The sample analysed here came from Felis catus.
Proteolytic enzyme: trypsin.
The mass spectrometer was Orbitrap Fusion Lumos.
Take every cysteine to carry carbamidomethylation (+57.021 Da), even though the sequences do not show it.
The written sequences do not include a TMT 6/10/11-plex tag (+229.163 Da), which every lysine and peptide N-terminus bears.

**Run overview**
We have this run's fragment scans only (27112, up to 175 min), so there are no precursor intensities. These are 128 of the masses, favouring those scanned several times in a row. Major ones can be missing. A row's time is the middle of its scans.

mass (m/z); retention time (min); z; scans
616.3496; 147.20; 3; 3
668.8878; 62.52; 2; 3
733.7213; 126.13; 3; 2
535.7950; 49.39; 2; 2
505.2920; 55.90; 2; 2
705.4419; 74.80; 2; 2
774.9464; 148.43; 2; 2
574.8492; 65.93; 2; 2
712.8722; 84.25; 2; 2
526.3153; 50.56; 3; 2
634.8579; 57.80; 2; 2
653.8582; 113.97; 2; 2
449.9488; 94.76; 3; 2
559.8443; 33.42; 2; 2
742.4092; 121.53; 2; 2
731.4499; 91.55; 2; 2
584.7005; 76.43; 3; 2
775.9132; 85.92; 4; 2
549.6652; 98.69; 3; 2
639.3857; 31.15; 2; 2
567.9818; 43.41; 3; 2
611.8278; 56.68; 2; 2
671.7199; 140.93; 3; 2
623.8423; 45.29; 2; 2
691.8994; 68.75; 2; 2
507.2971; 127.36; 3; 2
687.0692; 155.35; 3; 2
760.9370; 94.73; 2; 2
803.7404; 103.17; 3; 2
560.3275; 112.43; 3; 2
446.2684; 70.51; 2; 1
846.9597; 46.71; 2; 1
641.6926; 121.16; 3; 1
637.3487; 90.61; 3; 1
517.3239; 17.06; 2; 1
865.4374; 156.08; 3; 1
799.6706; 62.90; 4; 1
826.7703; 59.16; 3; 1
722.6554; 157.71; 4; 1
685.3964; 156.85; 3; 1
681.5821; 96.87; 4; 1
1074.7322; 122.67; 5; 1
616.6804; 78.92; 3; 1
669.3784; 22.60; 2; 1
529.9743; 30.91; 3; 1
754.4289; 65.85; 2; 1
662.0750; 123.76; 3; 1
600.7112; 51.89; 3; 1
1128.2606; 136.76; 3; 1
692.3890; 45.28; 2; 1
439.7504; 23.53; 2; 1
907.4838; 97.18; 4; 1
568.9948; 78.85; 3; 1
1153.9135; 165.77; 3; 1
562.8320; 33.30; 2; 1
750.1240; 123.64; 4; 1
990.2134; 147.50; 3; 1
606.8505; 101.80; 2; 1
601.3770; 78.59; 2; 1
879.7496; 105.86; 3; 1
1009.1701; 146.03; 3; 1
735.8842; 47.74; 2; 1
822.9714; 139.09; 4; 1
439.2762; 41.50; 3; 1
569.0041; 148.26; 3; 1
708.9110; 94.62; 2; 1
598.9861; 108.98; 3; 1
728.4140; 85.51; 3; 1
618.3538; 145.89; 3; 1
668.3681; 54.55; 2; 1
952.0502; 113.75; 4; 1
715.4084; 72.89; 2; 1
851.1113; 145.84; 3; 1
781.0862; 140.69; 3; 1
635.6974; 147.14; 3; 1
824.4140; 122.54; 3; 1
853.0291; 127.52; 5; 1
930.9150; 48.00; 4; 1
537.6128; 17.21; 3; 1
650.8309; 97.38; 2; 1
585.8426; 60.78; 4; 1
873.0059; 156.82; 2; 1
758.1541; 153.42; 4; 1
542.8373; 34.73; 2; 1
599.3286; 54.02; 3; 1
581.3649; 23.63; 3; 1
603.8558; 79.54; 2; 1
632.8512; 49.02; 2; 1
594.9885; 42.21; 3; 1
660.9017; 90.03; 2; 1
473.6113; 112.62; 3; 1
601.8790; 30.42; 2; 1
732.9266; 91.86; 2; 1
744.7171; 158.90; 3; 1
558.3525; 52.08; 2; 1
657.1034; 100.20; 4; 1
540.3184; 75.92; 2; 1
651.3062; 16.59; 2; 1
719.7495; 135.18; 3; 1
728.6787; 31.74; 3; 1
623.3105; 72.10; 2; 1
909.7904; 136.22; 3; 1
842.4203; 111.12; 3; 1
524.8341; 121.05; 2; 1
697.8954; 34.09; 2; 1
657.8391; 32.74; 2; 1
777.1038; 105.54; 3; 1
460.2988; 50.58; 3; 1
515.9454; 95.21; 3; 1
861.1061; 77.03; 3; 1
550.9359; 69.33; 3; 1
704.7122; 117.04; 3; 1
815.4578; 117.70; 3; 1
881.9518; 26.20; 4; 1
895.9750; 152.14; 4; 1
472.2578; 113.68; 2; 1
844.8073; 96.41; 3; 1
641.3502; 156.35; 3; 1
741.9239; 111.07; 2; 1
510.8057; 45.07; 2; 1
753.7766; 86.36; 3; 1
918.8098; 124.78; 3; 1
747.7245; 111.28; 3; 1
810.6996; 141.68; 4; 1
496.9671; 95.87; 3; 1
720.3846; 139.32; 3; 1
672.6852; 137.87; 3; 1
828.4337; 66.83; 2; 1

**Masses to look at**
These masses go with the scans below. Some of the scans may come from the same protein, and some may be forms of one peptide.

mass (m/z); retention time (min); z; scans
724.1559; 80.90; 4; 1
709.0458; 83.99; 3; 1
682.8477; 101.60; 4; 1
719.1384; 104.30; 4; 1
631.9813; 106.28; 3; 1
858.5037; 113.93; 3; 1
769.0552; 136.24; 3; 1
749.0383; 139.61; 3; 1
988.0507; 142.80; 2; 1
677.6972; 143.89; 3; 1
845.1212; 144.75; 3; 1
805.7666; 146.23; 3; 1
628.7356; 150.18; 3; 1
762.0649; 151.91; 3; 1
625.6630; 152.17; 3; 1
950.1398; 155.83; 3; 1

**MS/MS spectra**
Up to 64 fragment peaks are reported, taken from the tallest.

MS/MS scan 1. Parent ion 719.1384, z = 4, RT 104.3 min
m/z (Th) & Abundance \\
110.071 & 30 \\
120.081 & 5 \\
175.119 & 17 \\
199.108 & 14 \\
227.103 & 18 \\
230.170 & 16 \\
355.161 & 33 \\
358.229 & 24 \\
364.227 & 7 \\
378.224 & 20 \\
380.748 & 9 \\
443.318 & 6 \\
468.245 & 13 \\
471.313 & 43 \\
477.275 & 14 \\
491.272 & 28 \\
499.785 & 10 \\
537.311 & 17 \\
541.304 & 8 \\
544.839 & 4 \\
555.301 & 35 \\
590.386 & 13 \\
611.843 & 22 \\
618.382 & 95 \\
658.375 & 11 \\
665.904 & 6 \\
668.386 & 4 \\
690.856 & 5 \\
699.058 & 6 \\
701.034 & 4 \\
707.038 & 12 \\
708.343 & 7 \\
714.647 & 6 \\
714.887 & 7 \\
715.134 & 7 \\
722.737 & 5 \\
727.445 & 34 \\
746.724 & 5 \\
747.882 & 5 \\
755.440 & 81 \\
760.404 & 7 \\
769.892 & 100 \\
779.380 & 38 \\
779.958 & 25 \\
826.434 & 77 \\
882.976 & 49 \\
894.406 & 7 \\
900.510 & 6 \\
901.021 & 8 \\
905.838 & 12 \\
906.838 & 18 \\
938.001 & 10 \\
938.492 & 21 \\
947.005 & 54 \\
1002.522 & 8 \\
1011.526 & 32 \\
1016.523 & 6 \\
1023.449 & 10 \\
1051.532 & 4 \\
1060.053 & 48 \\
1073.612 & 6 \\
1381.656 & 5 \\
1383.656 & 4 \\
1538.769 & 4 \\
Fragment annotation: 175.119 y_1 | 708.343 y_6 | 779.380 y_7 | 894.406 y_8 | 1023.449 y_9 | 690.856 y_10++ | 1538.769 y_12 | 769.892 y_12++ | 826.434 y_13++ | 882.976 y_14++ | 947.005 y_15++ | 1011.526 y_16++ | 1060.053 y_17++ | 707.038 y_17+++ | 358.229 b_1 | 471.313 b_2 | 618.382 b_3 | 755.440 b_4 | 378.224 b_4++ | 491.272 b_6++ | 555.301 b_7++ | 611.843 b_8++ | 668.386 b_9++ | 699.058 b_14+++ | 722.737 b_15+++ | 938.001 y_15-H2O++ | 938.492 y_15-NH3++ | 1002.522 y_16-H2O++ | 1051.532 y_17-NH3++ | 443.318 a_2 | 590.386 a_3 | 727.445 a_4 | 714.887 precursor-NH3++++ | 199.108 internal PE-CO | 227.103 internal PE | 355.161 internal PEQ | 468.245 internal PEQL | 110.071 imm(H) | 120.081 imm(F) | 230.170 tag ion | 715.134 precursor-NH3++++ iso1
Leading candidate: QLFHPEQLITGKEDAANNYAR, 99%

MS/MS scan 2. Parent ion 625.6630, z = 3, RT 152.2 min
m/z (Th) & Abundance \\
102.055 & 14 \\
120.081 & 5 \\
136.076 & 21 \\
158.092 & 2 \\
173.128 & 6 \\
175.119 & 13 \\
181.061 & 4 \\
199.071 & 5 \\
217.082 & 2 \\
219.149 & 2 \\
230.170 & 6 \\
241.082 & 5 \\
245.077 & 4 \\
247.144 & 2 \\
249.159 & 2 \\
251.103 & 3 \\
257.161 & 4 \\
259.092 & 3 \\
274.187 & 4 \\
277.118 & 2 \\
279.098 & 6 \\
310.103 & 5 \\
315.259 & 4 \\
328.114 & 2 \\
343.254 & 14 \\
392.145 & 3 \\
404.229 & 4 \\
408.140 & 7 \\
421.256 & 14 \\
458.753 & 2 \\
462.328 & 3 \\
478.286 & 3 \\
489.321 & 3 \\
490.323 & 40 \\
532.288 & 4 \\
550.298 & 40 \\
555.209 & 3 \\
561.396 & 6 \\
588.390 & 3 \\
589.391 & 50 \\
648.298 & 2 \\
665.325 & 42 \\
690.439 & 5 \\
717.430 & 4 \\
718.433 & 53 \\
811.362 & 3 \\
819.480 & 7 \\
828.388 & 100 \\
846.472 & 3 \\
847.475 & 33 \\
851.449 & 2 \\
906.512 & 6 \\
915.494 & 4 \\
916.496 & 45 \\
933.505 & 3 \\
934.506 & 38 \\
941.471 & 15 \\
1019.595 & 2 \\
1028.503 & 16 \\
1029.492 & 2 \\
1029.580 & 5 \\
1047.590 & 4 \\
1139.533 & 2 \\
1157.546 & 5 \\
Fragment annotation: 175.119 y_1 | 274.187 y_2 | 421.256 y_3 | 550.298 y_4 | 665.325 y_5 | 828.388 y_6 | 941.471 y_7 | 1028.503 y_8 | 1157.546 y_9 | 343.254 b_1 | 490.323 b_2 | 589.391 b_3 | 718.433 b_4 | 847.475 b_5 | 934.506 b_6 | 1047.590 b_7 | 158.092 y_1-NH3 | 257.161 y_2-NH3 | 404.229 y_3-NH3 | 532.288 y_4-H2O | 648.298 y_5-NH3 | 811.362 y_6-NH3 | 1139.533 y_9-H2O | 916.496 b_6-H2O | 1029.580 b_7-H2O | 315.259 a_1 | 462.328 a_2 | 561.396 a_3 | 690.439 a_4 | 819.480 a_5 | 906.512 a_6 | 1019.595 a_7 | 199.071 internal ES-H2O | 217.082 internal ES | 219.149 internal FV-CO | 241.082 internal EE-H2O | 245.077 internal DE | 247.144 internal FV | 251.103 internal YD-CO | 259.092 internal EE | 277.118 internal EF | 279.098 internal YD | 392.145 internal DEF | 408.140 internal YDE | 555.209 internal YDEF | 102.055 imm(E) | 120.081 imm(F) | 136.076 imm(Y) | 230.170 tag ion
Leading candidate: LFVEESIYDEFVR, 99%

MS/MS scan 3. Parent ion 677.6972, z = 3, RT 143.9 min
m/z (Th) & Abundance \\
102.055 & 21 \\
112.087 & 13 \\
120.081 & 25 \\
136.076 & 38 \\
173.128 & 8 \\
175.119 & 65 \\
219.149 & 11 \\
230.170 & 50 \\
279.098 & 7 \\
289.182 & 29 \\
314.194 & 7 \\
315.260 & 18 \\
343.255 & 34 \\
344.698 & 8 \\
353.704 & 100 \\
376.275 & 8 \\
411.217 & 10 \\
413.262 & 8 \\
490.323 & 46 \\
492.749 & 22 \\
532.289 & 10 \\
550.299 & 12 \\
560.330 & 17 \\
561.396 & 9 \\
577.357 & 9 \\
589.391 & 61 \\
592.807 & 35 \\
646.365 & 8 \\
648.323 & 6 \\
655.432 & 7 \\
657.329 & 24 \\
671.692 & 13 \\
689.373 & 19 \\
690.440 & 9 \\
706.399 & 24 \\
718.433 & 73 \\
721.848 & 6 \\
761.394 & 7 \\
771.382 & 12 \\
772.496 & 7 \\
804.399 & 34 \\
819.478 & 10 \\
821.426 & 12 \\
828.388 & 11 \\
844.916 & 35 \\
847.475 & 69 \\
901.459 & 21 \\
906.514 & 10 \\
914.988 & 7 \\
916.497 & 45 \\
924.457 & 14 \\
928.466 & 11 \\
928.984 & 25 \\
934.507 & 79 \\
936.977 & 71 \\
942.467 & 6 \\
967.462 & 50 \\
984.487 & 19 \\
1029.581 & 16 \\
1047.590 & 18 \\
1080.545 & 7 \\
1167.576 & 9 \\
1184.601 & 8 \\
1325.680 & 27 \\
Compared with scan 2, the neutral mass is about 156.10 Da heavier. Recurring here: that scan's b_1, b_2, b_3, b_4, b_5, b_6, b_7 and y_1. Moved by the same mass: scan 2's y_3 to 577.357 (y_4 here), y_4 to 706.399 (y_5 here), y_5 to 821.426 (y_6 here), y_6 to 984.487 (y_7 here), y_8 to 1184.601 (y_9 here).
Fragment annotation: 175.119 y_1 | 577.357 y_4 | 289.182 y_4++ | 706.399 y_5 | 353.704 y_5++ | 821.426 y_6 | 411.217 y_6++ | 984.487 y_7 | 492.749 y_7++ | 1184.601 y_9 | 592.807 y_9++ | 657.329 y_10++ | 721.848 y_11++ | 771.382 y_12++ | 844.916 y_13++ | 343.255 b_1 | 490.323 b_2 | 589.391 b_3 | 718.433 b_4 | 847.475 b_5 | 934.507 b_6 | 1047.590 b_7 | 1325.680 b_9 | 928.984 b_13++ | 314.194 y_2-NH3 | 413.262 y_3-NH3 | 560.330 y_4-NH3 | 689.373 y_5-NH3 | 344.698 y_5-H2O++ | 804.399 y_6-NH3 | 967.462 y_7-NH3 | 1080.545 y_8-NH3 | 1167.576 y_9-NH3 | 648.323 y_10-H2O++ | 916.497 b_6-H2O | 1029.581 b_7-H2O | 315.260 a_1 | 561.396 a_3 | 690.440 a_4 | 819.478 a_5 | 906.514 a_6 | 671.692 precursor-H2O+++ | 279.098 internal YD | 532.289 internal EFVR | 102.055 imm(E) | 112.087 imm(R-NH3) | 120.081 imm(F) | 136.076 imm(Y) | 230.170 tag ion
Leading candidate: LFVEESIYDEFVRR, 99%

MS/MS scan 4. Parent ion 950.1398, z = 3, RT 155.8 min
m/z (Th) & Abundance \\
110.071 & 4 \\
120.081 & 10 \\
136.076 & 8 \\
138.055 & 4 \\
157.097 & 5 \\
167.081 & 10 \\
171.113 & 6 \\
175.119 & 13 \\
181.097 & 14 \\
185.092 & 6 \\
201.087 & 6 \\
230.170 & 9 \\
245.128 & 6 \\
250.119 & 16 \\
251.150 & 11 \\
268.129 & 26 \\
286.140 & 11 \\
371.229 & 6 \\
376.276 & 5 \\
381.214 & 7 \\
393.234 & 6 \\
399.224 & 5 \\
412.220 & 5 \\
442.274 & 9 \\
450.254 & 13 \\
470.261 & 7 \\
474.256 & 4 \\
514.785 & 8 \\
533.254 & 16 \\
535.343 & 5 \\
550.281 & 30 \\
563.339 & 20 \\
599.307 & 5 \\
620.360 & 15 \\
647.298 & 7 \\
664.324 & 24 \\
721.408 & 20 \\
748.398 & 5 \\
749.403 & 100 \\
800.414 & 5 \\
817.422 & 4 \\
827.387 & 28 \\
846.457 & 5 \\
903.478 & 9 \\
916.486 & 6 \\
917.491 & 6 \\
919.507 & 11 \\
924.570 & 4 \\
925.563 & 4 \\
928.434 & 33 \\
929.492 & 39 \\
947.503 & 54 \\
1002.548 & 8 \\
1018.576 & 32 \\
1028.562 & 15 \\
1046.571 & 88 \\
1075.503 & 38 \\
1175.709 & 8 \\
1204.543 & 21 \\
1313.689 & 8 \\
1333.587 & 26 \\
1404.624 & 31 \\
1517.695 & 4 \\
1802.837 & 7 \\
Fragment annotation: 175.119 y_1 | 550.281 y_4 | 664.324 y_5 | 827.387 y_6 | 928.434 y_7 | 1075.503 y_8 | 1204.543 y_9 | 1333.587 y_10 | 1404.624 y_11 | 1517.695 y_12 | 1802.837 y_15 | 393.234 b_1 | 450.254 b_2 | 563.339 b_3 | 620.360 b_4 | 749.403 b_5 | 846.457 b_6 | 947.503 b_7 | 1046.571 b_8 | 533.254 y_4-NH3 | 647.298 y_5-NH3 | 929.492 b_7-H2O | 1028.562 b_8-H2O | 1313.689 b_11-H2O | 535.343 a_3 | 721.408 a_5 | 919.507 a_7 | 1018.576 a_8 | 157.097 internal PS-CO | 167.081 internal PS-H2O | 171.113 internal GI | 185.092 internal PS | 201.087 internal AE | 245.128 internal PF | 268.129 internal PST-H2O | 286.140 internal PST | 399.224 internal PSTI | 470.261 internal PSTIA | 599.307 internal PSTIAE | 120.081 imm(F) | 136.076 imm(Y) | 230.170 tag ion
Leading candidate: YGIGEPTVPSTIAEEFTYNPFMR, 99%

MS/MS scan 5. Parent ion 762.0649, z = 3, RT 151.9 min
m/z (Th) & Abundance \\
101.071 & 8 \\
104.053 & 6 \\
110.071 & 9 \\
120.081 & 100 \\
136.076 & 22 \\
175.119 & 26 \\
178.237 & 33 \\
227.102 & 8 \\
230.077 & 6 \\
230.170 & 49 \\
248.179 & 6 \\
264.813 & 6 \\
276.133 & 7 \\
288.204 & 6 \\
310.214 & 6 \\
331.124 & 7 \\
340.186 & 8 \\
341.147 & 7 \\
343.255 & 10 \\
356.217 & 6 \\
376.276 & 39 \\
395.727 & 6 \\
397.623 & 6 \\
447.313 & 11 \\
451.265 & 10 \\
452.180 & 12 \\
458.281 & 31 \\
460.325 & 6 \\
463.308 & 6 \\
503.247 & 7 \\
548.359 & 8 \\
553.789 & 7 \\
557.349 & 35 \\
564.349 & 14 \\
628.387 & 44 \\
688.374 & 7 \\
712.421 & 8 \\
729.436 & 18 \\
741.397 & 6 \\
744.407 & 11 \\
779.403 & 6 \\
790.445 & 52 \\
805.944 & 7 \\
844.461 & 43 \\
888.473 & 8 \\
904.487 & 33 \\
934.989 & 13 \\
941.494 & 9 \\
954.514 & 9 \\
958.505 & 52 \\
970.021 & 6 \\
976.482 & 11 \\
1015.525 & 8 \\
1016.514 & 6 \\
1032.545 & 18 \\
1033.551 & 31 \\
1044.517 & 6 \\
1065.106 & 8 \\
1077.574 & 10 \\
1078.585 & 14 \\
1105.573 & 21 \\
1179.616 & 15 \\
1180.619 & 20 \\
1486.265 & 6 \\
Fragment annotation: 175.119 y_1 | 288.204 y_2 | 451.265 y_3 | 564.349 y_4 | 790.445 y_6 | 395.727 y_6++ | 904.487 y_7 | 1032.545 y_8 | 1179.616 y_9 | 343.255 b_1 | 458.281 b_2 | 557.349 b_3 | 628.387 b_4 | 729.436 b_5 | 844.461 b_6 | 958.505 b_7 | 1105.573 b_8 | 1015.525 y_8-NH3 | 1077.574 a_8 | 227.102 internal PE | 230.077 internal DN | 276.133 internal FQ | 331.124 internal TDN | 340.186 internal PEL | 341.147 internal NPE | 503.247 internal PELY | 101.071 imm(Q) | 120.081 imm(F) | 136.076 imm(Y) | 230.170 tag ion | 1180.619 y_9 iso1
Leading candidate: LDVATDNFFQNPELYIR, 99%

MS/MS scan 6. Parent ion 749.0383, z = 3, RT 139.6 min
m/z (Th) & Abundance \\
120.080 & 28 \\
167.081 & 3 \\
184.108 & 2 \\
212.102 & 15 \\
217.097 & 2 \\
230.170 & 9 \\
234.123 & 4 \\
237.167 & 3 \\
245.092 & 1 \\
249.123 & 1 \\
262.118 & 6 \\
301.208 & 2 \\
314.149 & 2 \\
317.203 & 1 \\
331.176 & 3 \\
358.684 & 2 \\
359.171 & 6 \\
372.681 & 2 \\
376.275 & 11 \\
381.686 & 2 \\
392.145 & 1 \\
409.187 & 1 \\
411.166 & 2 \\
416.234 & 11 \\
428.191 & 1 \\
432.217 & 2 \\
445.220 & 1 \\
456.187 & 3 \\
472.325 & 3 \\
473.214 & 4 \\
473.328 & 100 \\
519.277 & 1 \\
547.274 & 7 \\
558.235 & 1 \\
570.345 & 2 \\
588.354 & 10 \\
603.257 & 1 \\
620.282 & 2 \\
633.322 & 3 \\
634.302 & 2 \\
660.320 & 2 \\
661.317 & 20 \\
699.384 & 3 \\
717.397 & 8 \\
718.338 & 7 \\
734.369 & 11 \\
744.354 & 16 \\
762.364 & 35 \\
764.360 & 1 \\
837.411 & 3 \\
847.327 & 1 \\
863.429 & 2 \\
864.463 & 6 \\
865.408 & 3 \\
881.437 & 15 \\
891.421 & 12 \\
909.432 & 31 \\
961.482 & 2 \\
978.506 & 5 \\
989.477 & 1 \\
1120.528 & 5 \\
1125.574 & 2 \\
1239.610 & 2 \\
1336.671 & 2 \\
Fragment annotation: 376.275 y_1 | 473.328 y_2 | 237.167 y_2++ | 588.354 y_3 | 717.397 y_4 | 864.463 y_5 | 978.506 y_6 | 1125.574 y_7 | 1239.610 y_8 | 1336.671 y_9 | 301.208 b_1 | 416.234 b_2 | 547.274 b_3 | 661.317 b_4 | 762.364 b_5 | 909.432 b_6 | 1120.528 b_8 | 570.345 y_3-H2O | 699.384 y_4-H2O | 961.482 y_6-NH3 | 660.320 y_9-NH3++ | 744.354 b_5-H2O | 891.421 b_6-H2O | 519.277 a_3 | 633.322 a_4 | 734.369 a_5 | 881.437 a_6 | 184.108 internal PN-CO | 212.102 internal PN | 234.123 internal NF-CO | 249.123 internal TF | 262.118 internal NF | 359.171 internal FPN | 392.145 internal FED | 409.187 internal FNF | 473.214 internal PNFN | 620.282 internal PNFNF | 120.080 imm(F) | 230.170 tag ion
Leading candidate: ADMNTFPNFNFEDPK, 99%

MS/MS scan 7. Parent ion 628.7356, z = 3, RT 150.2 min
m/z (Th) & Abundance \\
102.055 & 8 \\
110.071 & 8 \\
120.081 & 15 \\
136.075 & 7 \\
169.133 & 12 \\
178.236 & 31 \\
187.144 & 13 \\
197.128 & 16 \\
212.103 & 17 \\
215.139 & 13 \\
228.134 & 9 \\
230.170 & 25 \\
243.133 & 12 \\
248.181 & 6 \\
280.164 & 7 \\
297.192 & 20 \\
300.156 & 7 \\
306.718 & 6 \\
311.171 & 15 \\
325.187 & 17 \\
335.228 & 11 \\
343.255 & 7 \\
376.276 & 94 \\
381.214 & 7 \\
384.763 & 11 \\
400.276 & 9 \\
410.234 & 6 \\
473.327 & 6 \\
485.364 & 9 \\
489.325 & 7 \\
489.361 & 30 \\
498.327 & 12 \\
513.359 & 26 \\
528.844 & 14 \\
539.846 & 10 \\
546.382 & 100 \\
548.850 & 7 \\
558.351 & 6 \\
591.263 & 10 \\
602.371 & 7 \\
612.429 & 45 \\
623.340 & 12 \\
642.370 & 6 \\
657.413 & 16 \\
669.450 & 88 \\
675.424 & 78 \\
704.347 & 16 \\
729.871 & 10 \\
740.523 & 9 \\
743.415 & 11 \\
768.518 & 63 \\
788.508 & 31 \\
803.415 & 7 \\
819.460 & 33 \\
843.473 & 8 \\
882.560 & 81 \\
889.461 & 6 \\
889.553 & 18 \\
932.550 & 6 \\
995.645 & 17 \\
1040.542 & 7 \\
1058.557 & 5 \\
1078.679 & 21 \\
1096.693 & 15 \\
Fragment annotation: 376.276 y_1 | 489.361 y_2 | 546.382 y_3 | 675.424 y_4 | 788.508 y_5 | 889.553 y_6 | 343.255 b_1 | 400.276 b_2 | 513.359 b_3 | 612.429 b_4 | 669.450 b_5 | 768.518 b_6 | 882.560 b_7 | 995.645 b_8 | 1096.693 b_9 | 657.413 y_4-H2O | 1078.679 b_9-H2O | 485.364 a_3 | 740.523 a_6 | 187.144 internal LT-CO | 197.128 internal LT-H2O | 215.139 internal LT | 228.134 internal NL | 243.133 internal LE | 300.156 internal LEG | 102.055 imm(E) | 230.170 tag ion
Leading candidate: LGLVGVNLTLEGIK, 99%

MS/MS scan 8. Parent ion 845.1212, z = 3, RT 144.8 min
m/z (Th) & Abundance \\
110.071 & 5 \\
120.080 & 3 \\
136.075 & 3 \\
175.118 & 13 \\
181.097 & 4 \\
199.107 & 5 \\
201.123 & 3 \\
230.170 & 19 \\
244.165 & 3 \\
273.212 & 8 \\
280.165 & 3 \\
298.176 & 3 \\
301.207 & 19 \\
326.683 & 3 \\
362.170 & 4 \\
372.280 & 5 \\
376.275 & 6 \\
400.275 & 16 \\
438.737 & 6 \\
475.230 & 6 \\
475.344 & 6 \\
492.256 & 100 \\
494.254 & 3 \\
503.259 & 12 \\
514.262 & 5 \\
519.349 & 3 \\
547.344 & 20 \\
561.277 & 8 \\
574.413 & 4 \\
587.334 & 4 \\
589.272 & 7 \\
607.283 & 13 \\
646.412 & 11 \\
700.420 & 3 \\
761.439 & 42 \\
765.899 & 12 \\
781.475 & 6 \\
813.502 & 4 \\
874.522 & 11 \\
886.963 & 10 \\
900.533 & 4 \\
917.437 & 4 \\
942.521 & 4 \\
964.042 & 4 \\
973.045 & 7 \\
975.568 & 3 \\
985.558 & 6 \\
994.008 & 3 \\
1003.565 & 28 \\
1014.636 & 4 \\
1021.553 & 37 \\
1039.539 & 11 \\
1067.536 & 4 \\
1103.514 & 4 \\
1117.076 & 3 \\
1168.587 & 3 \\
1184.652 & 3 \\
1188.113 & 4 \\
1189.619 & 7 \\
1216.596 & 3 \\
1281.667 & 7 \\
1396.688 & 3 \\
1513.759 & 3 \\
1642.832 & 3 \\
Fragment annotation: 175.118 y_1 | 492.256 y_4 | 607.283 y_5 | 438.737 y_7++ | 503.259 y_8++ | 765.899 y_13++ | 886.963 y_15++ | 994.008 y_17++ | 1067.536 y_18++ | 1117.076 y_19++ | 301.207 b_1 | 400.275 b_2 | 547.344 b_3 | 646.412 b_4 | 761.439 b_5 | 874.522 b_6 | 1003.565 b_7 | 964.042 b_15++ | 1021.553 b_16++ | 475.230 y_4-NH3 | 494.254 y_8-H2O++ | 1103.514 y_9-NH3 | 1216.596 y_10-NH3 | 1513.759 y_13-NH3 | 985.558 b_7-H2O | 273.212 a_1 | 372.280 a_2 | 519.349 a_3 | 975.568 a_7 | 181.097 internal PT-H2O | 199.107 internal PT | 201.123 internal TV | 280.165 internal PTV-H2O | 298.176 internal PTV | 362.170 internal FVD | 514.262 internal DEIR | 120.080 imm(F) | 136.075 imm(Y) | 230.170 tag ion
Leading candidate: AVFVDLEPTVIDEIRN[+0.9840]GPYR, 98%

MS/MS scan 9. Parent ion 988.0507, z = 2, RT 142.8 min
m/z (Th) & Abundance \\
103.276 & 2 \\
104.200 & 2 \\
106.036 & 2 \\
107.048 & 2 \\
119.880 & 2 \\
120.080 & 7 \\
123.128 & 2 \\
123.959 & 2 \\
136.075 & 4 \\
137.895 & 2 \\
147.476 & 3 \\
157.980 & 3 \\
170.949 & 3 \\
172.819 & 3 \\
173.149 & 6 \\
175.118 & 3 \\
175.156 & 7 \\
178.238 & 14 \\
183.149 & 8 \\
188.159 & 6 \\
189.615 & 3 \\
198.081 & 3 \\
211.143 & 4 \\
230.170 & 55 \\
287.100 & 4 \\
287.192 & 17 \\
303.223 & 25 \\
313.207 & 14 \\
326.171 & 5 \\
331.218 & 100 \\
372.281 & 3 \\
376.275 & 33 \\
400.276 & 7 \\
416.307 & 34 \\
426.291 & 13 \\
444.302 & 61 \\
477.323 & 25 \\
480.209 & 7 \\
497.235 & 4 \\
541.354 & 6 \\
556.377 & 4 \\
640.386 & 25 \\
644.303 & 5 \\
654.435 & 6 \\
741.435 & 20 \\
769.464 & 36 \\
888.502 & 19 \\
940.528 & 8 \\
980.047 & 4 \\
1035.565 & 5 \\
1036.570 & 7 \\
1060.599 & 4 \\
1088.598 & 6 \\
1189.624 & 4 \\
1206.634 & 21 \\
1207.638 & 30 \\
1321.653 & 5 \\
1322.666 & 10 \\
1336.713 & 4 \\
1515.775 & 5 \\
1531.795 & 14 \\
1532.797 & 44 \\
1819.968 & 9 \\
Fragment annotation: 376.275 y_1 | 477.323 y_2 | 640.386 y_3 | 741.435 y_4 | 888.502 y_5 | 1035.565 y_6 | 1206.634 y_8 | 1321.653 y_9 | 1531.795 y_11 | 331.218 b_1 | 444.302 b_2 | 541.354 b_3 | 654.435 b_4 | 769.464 b_5 | 940.528 b_7 | 426.291 b_2-H2O | 303.223 a_1 | 416.307 a_2 | 183.149 internal IP-CO | 211.143 internal IP | 287.100 internal DGN | 326.171 internal PID | 497.235 internal PIDGN | 644.303 internal PIDGNF | 120.080 imm(F) | 136.075 imm(Y) | 230.170 tag ion | 1207.638 y_8 iso1
Leading candidate: TIPIDGNFFTYTK, 99%

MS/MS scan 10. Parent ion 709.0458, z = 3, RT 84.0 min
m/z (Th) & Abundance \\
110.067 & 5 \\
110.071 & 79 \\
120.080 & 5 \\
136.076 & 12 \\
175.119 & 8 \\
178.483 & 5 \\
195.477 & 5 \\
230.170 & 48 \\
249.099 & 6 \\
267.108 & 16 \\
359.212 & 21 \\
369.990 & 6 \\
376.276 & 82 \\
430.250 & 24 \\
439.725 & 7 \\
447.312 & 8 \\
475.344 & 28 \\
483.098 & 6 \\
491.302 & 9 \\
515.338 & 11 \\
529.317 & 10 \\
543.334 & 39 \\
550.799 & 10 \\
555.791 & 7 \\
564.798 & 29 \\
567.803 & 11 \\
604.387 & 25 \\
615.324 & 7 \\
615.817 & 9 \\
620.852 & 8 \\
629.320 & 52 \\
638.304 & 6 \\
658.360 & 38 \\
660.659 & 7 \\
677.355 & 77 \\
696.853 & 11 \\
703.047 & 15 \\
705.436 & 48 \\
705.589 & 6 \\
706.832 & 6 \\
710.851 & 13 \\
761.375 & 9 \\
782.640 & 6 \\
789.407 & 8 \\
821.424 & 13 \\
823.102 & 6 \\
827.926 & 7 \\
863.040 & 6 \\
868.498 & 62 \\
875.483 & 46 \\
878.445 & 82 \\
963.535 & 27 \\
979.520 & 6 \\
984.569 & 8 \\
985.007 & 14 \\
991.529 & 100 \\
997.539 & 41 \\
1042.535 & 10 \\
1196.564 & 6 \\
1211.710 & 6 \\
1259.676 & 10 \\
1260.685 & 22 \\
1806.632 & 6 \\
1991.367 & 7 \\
Fragment annotation: 376.276 y_1 | 475.344 y_2 | 604.387 y_3 | 705.436 y_4 | 868.498 y_5 | 997.539 y_6 | 567.803 y_7++ | 359.212 b_1 | 529.317 b_3 | 658.360 b_4 | 821.424 b_5 | 878.445 b_6 | 991.529 b_7 | 564.798 b_8++ | 629.320 b_9++ | 710.851 b_10++ | 761.375 b_11++ | 555.791 b_8-H2O++ | 963.535 a_7 | 703.047 precursor-H2O+++ | 249.099 internal HE-H2O | 267.108 internal HE | 110.071 imm(H) | 136.076 imm(Y) | 230.170 tag ion
Leading candidate: ELGEYGLHEYTEVK, 99%

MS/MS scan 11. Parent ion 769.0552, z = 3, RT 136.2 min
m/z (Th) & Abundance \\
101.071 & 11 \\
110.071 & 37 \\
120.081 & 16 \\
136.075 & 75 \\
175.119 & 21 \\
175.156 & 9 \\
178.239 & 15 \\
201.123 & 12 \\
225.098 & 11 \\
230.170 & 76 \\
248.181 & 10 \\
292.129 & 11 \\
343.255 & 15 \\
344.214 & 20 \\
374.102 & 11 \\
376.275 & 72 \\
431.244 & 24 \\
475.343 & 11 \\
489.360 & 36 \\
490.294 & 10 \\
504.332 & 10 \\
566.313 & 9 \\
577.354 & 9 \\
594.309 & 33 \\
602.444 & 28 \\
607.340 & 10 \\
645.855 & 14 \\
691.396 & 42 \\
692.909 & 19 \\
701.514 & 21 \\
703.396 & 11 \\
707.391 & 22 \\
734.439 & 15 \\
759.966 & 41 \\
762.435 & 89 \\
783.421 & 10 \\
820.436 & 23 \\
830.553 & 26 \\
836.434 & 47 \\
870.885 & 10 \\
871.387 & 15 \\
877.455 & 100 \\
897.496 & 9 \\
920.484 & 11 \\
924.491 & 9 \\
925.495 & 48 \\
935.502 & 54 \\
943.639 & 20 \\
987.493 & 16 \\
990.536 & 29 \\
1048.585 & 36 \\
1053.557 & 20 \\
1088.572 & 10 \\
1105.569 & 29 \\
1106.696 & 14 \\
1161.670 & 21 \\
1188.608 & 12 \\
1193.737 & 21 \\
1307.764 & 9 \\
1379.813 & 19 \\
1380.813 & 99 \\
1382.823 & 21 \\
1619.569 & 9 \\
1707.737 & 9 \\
Fragment annotation: 175.119 y_1 | 490.294 y_4 | 820.436 y_7 | 877.455 y_8 | 990.536 y_9 | 1105.569 y_10 | 343.255 b_1 | 577.354 b_3 | 691.396 b_4 | 762.435 b_5 | 925.495 b_6 | 1053.557 b_7 | 1188.608 y_11-CH4SO | 734.439 a_5 | 897.496 a_6 | 101.071 imm(Q) | 120.081 imm(F) | 136.075 imm(Y) | 230.170 tag ion
Leading candidate: LFSNAYQM[+15.9949]DLGGCITTLR, 99%

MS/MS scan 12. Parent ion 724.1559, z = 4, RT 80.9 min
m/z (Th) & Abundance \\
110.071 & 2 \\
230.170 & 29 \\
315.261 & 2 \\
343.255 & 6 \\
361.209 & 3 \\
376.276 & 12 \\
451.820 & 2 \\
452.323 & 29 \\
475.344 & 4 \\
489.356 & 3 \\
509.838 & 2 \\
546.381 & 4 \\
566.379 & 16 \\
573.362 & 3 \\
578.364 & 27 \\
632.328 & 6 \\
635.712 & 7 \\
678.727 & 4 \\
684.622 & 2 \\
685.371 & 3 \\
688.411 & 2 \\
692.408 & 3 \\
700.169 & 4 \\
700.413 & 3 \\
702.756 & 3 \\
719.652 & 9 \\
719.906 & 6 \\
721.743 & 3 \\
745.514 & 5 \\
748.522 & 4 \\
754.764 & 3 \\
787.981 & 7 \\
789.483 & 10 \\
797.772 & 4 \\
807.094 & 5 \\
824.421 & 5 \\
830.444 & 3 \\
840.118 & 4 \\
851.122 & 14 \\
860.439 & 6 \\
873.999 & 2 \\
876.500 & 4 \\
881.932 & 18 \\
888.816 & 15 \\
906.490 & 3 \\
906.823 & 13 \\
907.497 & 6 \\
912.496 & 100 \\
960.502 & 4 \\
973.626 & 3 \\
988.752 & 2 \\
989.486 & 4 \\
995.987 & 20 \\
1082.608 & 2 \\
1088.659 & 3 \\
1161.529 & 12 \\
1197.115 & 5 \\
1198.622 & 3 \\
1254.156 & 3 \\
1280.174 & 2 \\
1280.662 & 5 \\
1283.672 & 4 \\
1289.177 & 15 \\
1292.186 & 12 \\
Fragment annotation: 376.276 y_1 | 475.344 y_2 | 546.381 y_3 | 452.323 y_4++ | 509.838 y_5++ | 566.379 y_6++ | 688.411 y_8++ | 578.364 y_9+++ | 635.712 y_11+++ | 678.727 y_12+++ | 721.743 y_13+++ | 754.764 y_14+++ | 797.772 y_15+++ | 851.122 y_16+++ | 343.255 b_1 | 632.328 b_3 | 860.439 b_5 | 989.486 b_6 | 1161.529 b_8 | 824.421 b_10++ | 881.932 b_11++ | 995.987 b_13++ | 807.094 b_15+++ | 840.118 b_16+++ | 315.261 a_1 | 719.652 precursor-H2O++++ | 719.906 precursor-NH3++++ | 230.170 tag ion
Leading candidate: LCEVEEGDKEDIDKAVK, 99%

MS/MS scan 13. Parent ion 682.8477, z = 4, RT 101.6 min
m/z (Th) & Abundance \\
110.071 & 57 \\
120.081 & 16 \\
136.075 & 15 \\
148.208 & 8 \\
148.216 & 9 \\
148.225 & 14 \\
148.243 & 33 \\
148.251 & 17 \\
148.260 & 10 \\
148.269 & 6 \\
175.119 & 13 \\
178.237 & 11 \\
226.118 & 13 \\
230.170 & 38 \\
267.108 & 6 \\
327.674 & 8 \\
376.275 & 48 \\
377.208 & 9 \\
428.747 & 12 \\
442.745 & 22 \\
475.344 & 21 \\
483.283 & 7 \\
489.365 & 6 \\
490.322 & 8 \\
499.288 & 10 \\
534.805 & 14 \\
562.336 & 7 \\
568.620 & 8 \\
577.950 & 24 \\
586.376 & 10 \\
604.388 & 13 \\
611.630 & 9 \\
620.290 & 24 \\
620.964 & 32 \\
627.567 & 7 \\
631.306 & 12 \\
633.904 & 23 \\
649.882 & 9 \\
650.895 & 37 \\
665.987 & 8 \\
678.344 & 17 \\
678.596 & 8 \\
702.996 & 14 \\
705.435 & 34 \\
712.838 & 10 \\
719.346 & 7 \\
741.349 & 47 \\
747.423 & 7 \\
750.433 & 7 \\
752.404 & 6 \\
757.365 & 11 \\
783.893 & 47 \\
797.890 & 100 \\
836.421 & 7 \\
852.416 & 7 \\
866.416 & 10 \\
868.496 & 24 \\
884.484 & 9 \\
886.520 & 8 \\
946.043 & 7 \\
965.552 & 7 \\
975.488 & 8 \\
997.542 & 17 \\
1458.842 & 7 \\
Relative to scan 10, this peptide measures about 603.25 Da heavier. The peaks in common include that scan's y_1, y_2, y_3, y_4, y_5 and y_6. Shifted by that mass, divided by the ion's charge: scan 10's b_8++ to 866.416 (b_14++ here).
Fragment annotation: 376.275 y_1 | 475.344 y_2 | 604.388 y_3 | 705.435 y_4 | 868.496 y_5 | 997.542 y_6 | 620.290 b_4 | 631.306 b_10++ | 712.838 b_11++ | 741.349 b_12++ | 797.890 b_13++ | 866.416 b_14++ | 577.950 b_14+++ | 620.964 b_15+++ | 586.376 y_3-H2O | 678.344 precursor-H2O++++ | 678.596 precursor-NH3++++ | 267.108 internal HE | 110.071 imm(H) | 136.075 imm(Y) | 230.170 tag ion
Leading candidate: MSGN[+0.9840]GRELGEYGLHEYTEVK, 95%

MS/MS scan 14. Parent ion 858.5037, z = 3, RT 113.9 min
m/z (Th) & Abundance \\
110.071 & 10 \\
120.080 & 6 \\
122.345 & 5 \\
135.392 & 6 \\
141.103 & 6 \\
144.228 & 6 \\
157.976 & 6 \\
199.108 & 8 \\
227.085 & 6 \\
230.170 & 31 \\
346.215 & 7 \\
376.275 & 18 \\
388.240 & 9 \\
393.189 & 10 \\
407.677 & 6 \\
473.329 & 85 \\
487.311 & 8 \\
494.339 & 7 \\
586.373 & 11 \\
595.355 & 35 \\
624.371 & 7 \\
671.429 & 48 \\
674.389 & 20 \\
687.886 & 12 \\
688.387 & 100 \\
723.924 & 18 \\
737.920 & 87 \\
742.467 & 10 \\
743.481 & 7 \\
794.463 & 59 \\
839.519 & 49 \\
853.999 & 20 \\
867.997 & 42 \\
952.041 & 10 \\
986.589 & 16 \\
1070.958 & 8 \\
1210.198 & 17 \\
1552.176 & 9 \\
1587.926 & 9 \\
Fragment annotation: 376.275 y_1 | 473.329 y_2 | 671.429 y_4 | 742.467 y_5 | 839.519 y_6 | 986.589 y_7 | 388.240 b_2 | 487.311 b_3 | 586.373 b_4 | 595.355 b_7++ | 688.387 b_9++ | 737.920 b_10++ | 1587.926 b_11 | 794.463 b_11++ | 867.997 b_12++ | 952.041 b_14++ | 199.108 internal PT | 120.080 imm(F) | 230.170 tag ion
Leading candidate: GTVVMKDGEVIFPAPTPK, 99%

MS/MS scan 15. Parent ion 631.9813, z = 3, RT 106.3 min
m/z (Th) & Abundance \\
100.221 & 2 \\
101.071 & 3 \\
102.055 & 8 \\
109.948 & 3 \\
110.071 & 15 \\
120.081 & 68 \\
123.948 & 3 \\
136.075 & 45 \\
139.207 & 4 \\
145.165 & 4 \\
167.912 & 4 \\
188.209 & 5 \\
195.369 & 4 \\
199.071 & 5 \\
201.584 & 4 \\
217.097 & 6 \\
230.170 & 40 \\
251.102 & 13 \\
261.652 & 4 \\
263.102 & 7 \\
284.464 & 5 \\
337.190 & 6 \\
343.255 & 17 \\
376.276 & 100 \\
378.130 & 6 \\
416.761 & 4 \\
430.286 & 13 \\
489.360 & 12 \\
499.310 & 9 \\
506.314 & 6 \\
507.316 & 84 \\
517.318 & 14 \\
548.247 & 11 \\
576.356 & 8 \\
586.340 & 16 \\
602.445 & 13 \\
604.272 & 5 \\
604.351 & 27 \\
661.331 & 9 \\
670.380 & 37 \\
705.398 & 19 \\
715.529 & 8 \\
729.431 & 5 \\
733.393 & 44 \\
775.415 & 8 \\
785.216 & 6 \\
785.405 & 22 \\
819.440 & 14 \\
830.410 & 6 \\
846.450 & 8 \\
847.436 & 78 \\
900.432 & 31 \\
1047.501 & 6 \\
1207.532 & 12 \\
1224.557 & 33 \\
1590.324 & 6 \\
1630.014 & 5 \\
Fragment annotation: 376.276 y_1 | 507.316 y_2 | 670.380 y_3 | 785.405 y_4 | 900.432 y_5 | 1047.501 y_6 | 343.255 b_1 | 430.286 b_2 | 517.318 b_3 | 604.351 b_4 | 733.393 b_5 | 847.436 b_6 | 1224.557 b_9 | 499.310 b_3-H2O | 586.340 b_4-H2O | 830.410 b_6-NH3 | 1207.532 b_9-NH3 | 576.356 a_4 | 705.398 a_5 | 819.440 a_6 | 263.102 internal FD | 378.130 internal FDD | 102.055 imm(E) | 120.081 imm(F) | 136.075 imm(Y) | 230.170 tag ion
Leading candidate: LSSSENFDDYMK, 99%

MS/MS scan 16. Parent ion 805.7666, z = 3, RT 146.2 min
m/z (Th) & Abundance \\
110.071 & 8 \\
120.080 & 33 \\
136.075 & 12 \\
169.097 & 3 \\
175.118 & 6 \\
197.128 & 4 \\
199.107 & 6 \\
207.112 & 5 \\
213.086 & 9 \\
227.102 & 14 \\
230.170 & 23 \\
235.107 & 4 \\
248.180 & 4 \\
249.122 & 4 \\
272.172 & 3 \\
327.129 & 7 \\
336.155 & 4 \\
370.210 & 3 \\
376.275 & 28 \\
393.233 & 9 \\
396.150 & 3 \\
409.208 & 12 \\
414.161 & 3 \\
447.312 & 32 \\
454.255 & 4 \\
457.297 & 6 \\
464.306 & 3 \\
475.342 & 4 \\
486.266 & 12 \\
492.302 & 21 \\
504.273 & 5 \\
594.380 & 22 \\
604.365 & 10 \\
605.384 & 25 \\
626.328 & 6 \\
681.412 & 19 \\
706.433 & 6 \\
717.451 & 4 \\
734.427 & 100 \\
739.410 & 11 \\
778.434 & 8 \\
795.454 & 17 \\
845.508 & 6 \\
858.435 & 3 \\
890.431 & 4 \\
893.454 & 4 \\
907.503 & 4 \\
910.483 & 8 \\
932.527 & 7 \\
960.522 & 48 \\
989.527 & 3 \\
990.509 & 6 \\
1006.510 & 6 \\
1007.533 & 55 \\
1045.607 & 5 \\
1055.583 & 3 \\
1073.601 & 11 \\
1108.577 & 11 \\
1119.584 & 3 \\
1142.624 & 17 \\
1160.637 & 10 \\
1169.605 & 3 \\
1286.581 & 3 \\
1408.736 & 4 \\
Fragment annotation: 376.275 y_1 | 447.312 y_2 | 594.380 y_3 | 681.412 y_4 | 795.454 y_5 | 910.483 y_6 | 1007.533 y_7 | 504.273 y_7++ | 1108.577 y_8 | 393.233 b_1 | 492.302 b_2 | 605.384 b_3 | 734.427 b_4 | 960.522 b_6 | 1073.601 b_7 | 1160.637 b_8 | 778.434 y_5-NH3 | 893.454 y_6-NH3 | 989.527 y_7-H2O | 990.509 y_7-NH3 | 1142.624 b_8-H2O | 464.306 a_2 | 706.433 a_4 | 932.527 a_6 | 1045.607 a_7 | 199.107 internal TP | 207.112 internal SF-CO | 213.086 internal PD | 227.102 internal EP | 235.107 internal SF | 249.122 internal FT | 327.129 internal PDN | 336.155 internal SFT | 414.161 internal PDNS | 120.080 imm(F) | 136.075 imm(Y) | 230.170 tag ion
Leading candidate: YVLEPEISFTPDNSFAK, 99%

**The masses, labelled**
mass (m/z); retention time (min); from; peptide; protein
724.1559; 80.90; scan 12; LCEVEEGDKEDIDKAVK; ALDH1A1
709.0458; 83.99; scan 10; ELGEYGLHEYTEVK; ALDH1A1
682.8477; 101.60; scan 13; MSGN[+0.9840]GRELGEYGLHEYTEVK; ALDH1A1
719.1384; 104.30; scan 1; QLFHPEQLITGKEDAANNYAR; TUBA4A
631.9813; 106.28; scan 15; LSSSENFDDYMK; FABP4
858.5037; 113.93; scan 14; GTVVMKDGEVIFPAPTPK; NNT
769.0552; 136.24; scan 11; LFSNAYQM[+15.9949]DLGGCITTLR; ALDH1A1
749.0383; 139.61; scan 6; ADMNTFPNFNFEDPK; ATP5PF
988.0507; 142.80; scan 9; TIPIDGNFFTYTK; ALDH1A1
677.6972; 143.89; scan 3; LFVEESIYDEFVRR; ALDH1A1
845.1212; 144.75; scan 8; AVFVDLEPTVIDEIRN[+0.9840]GPYR; TUBA4A
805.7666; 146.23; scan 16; YVLEPEISFTPDNSFAK; UGGT1
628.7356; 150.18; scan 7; LGLVGVNLTLEGIK; ACLY
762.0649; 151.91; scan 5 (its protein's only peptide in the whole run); LDVATDNFFQNPELYIR; DCUN1D1 (rests on one peptide)
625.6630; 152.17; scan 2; LFVEESIYDEFVR; ALDH1A1
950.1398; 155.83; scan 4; YGIGEPTVPSTIAEEFTYNPFMR; IGFALS

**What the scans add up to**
- Scans 1 and 8: 2 peptides of Tubulin alpha chain (TUBA4A, A0ABI8A487). These scans cover residues 76-116 of its 459 residues.
- Scans 2, 3, 9, 10, 11, 12 and 13: 7 peptides of Aldehyde dehydrogenase domain-containing protein (ALDH1A1, A0ABI7Y9T4). These scans cover residues 49-65, 114-131, 144-156, 309-322 and 471-490 of its 501 residues.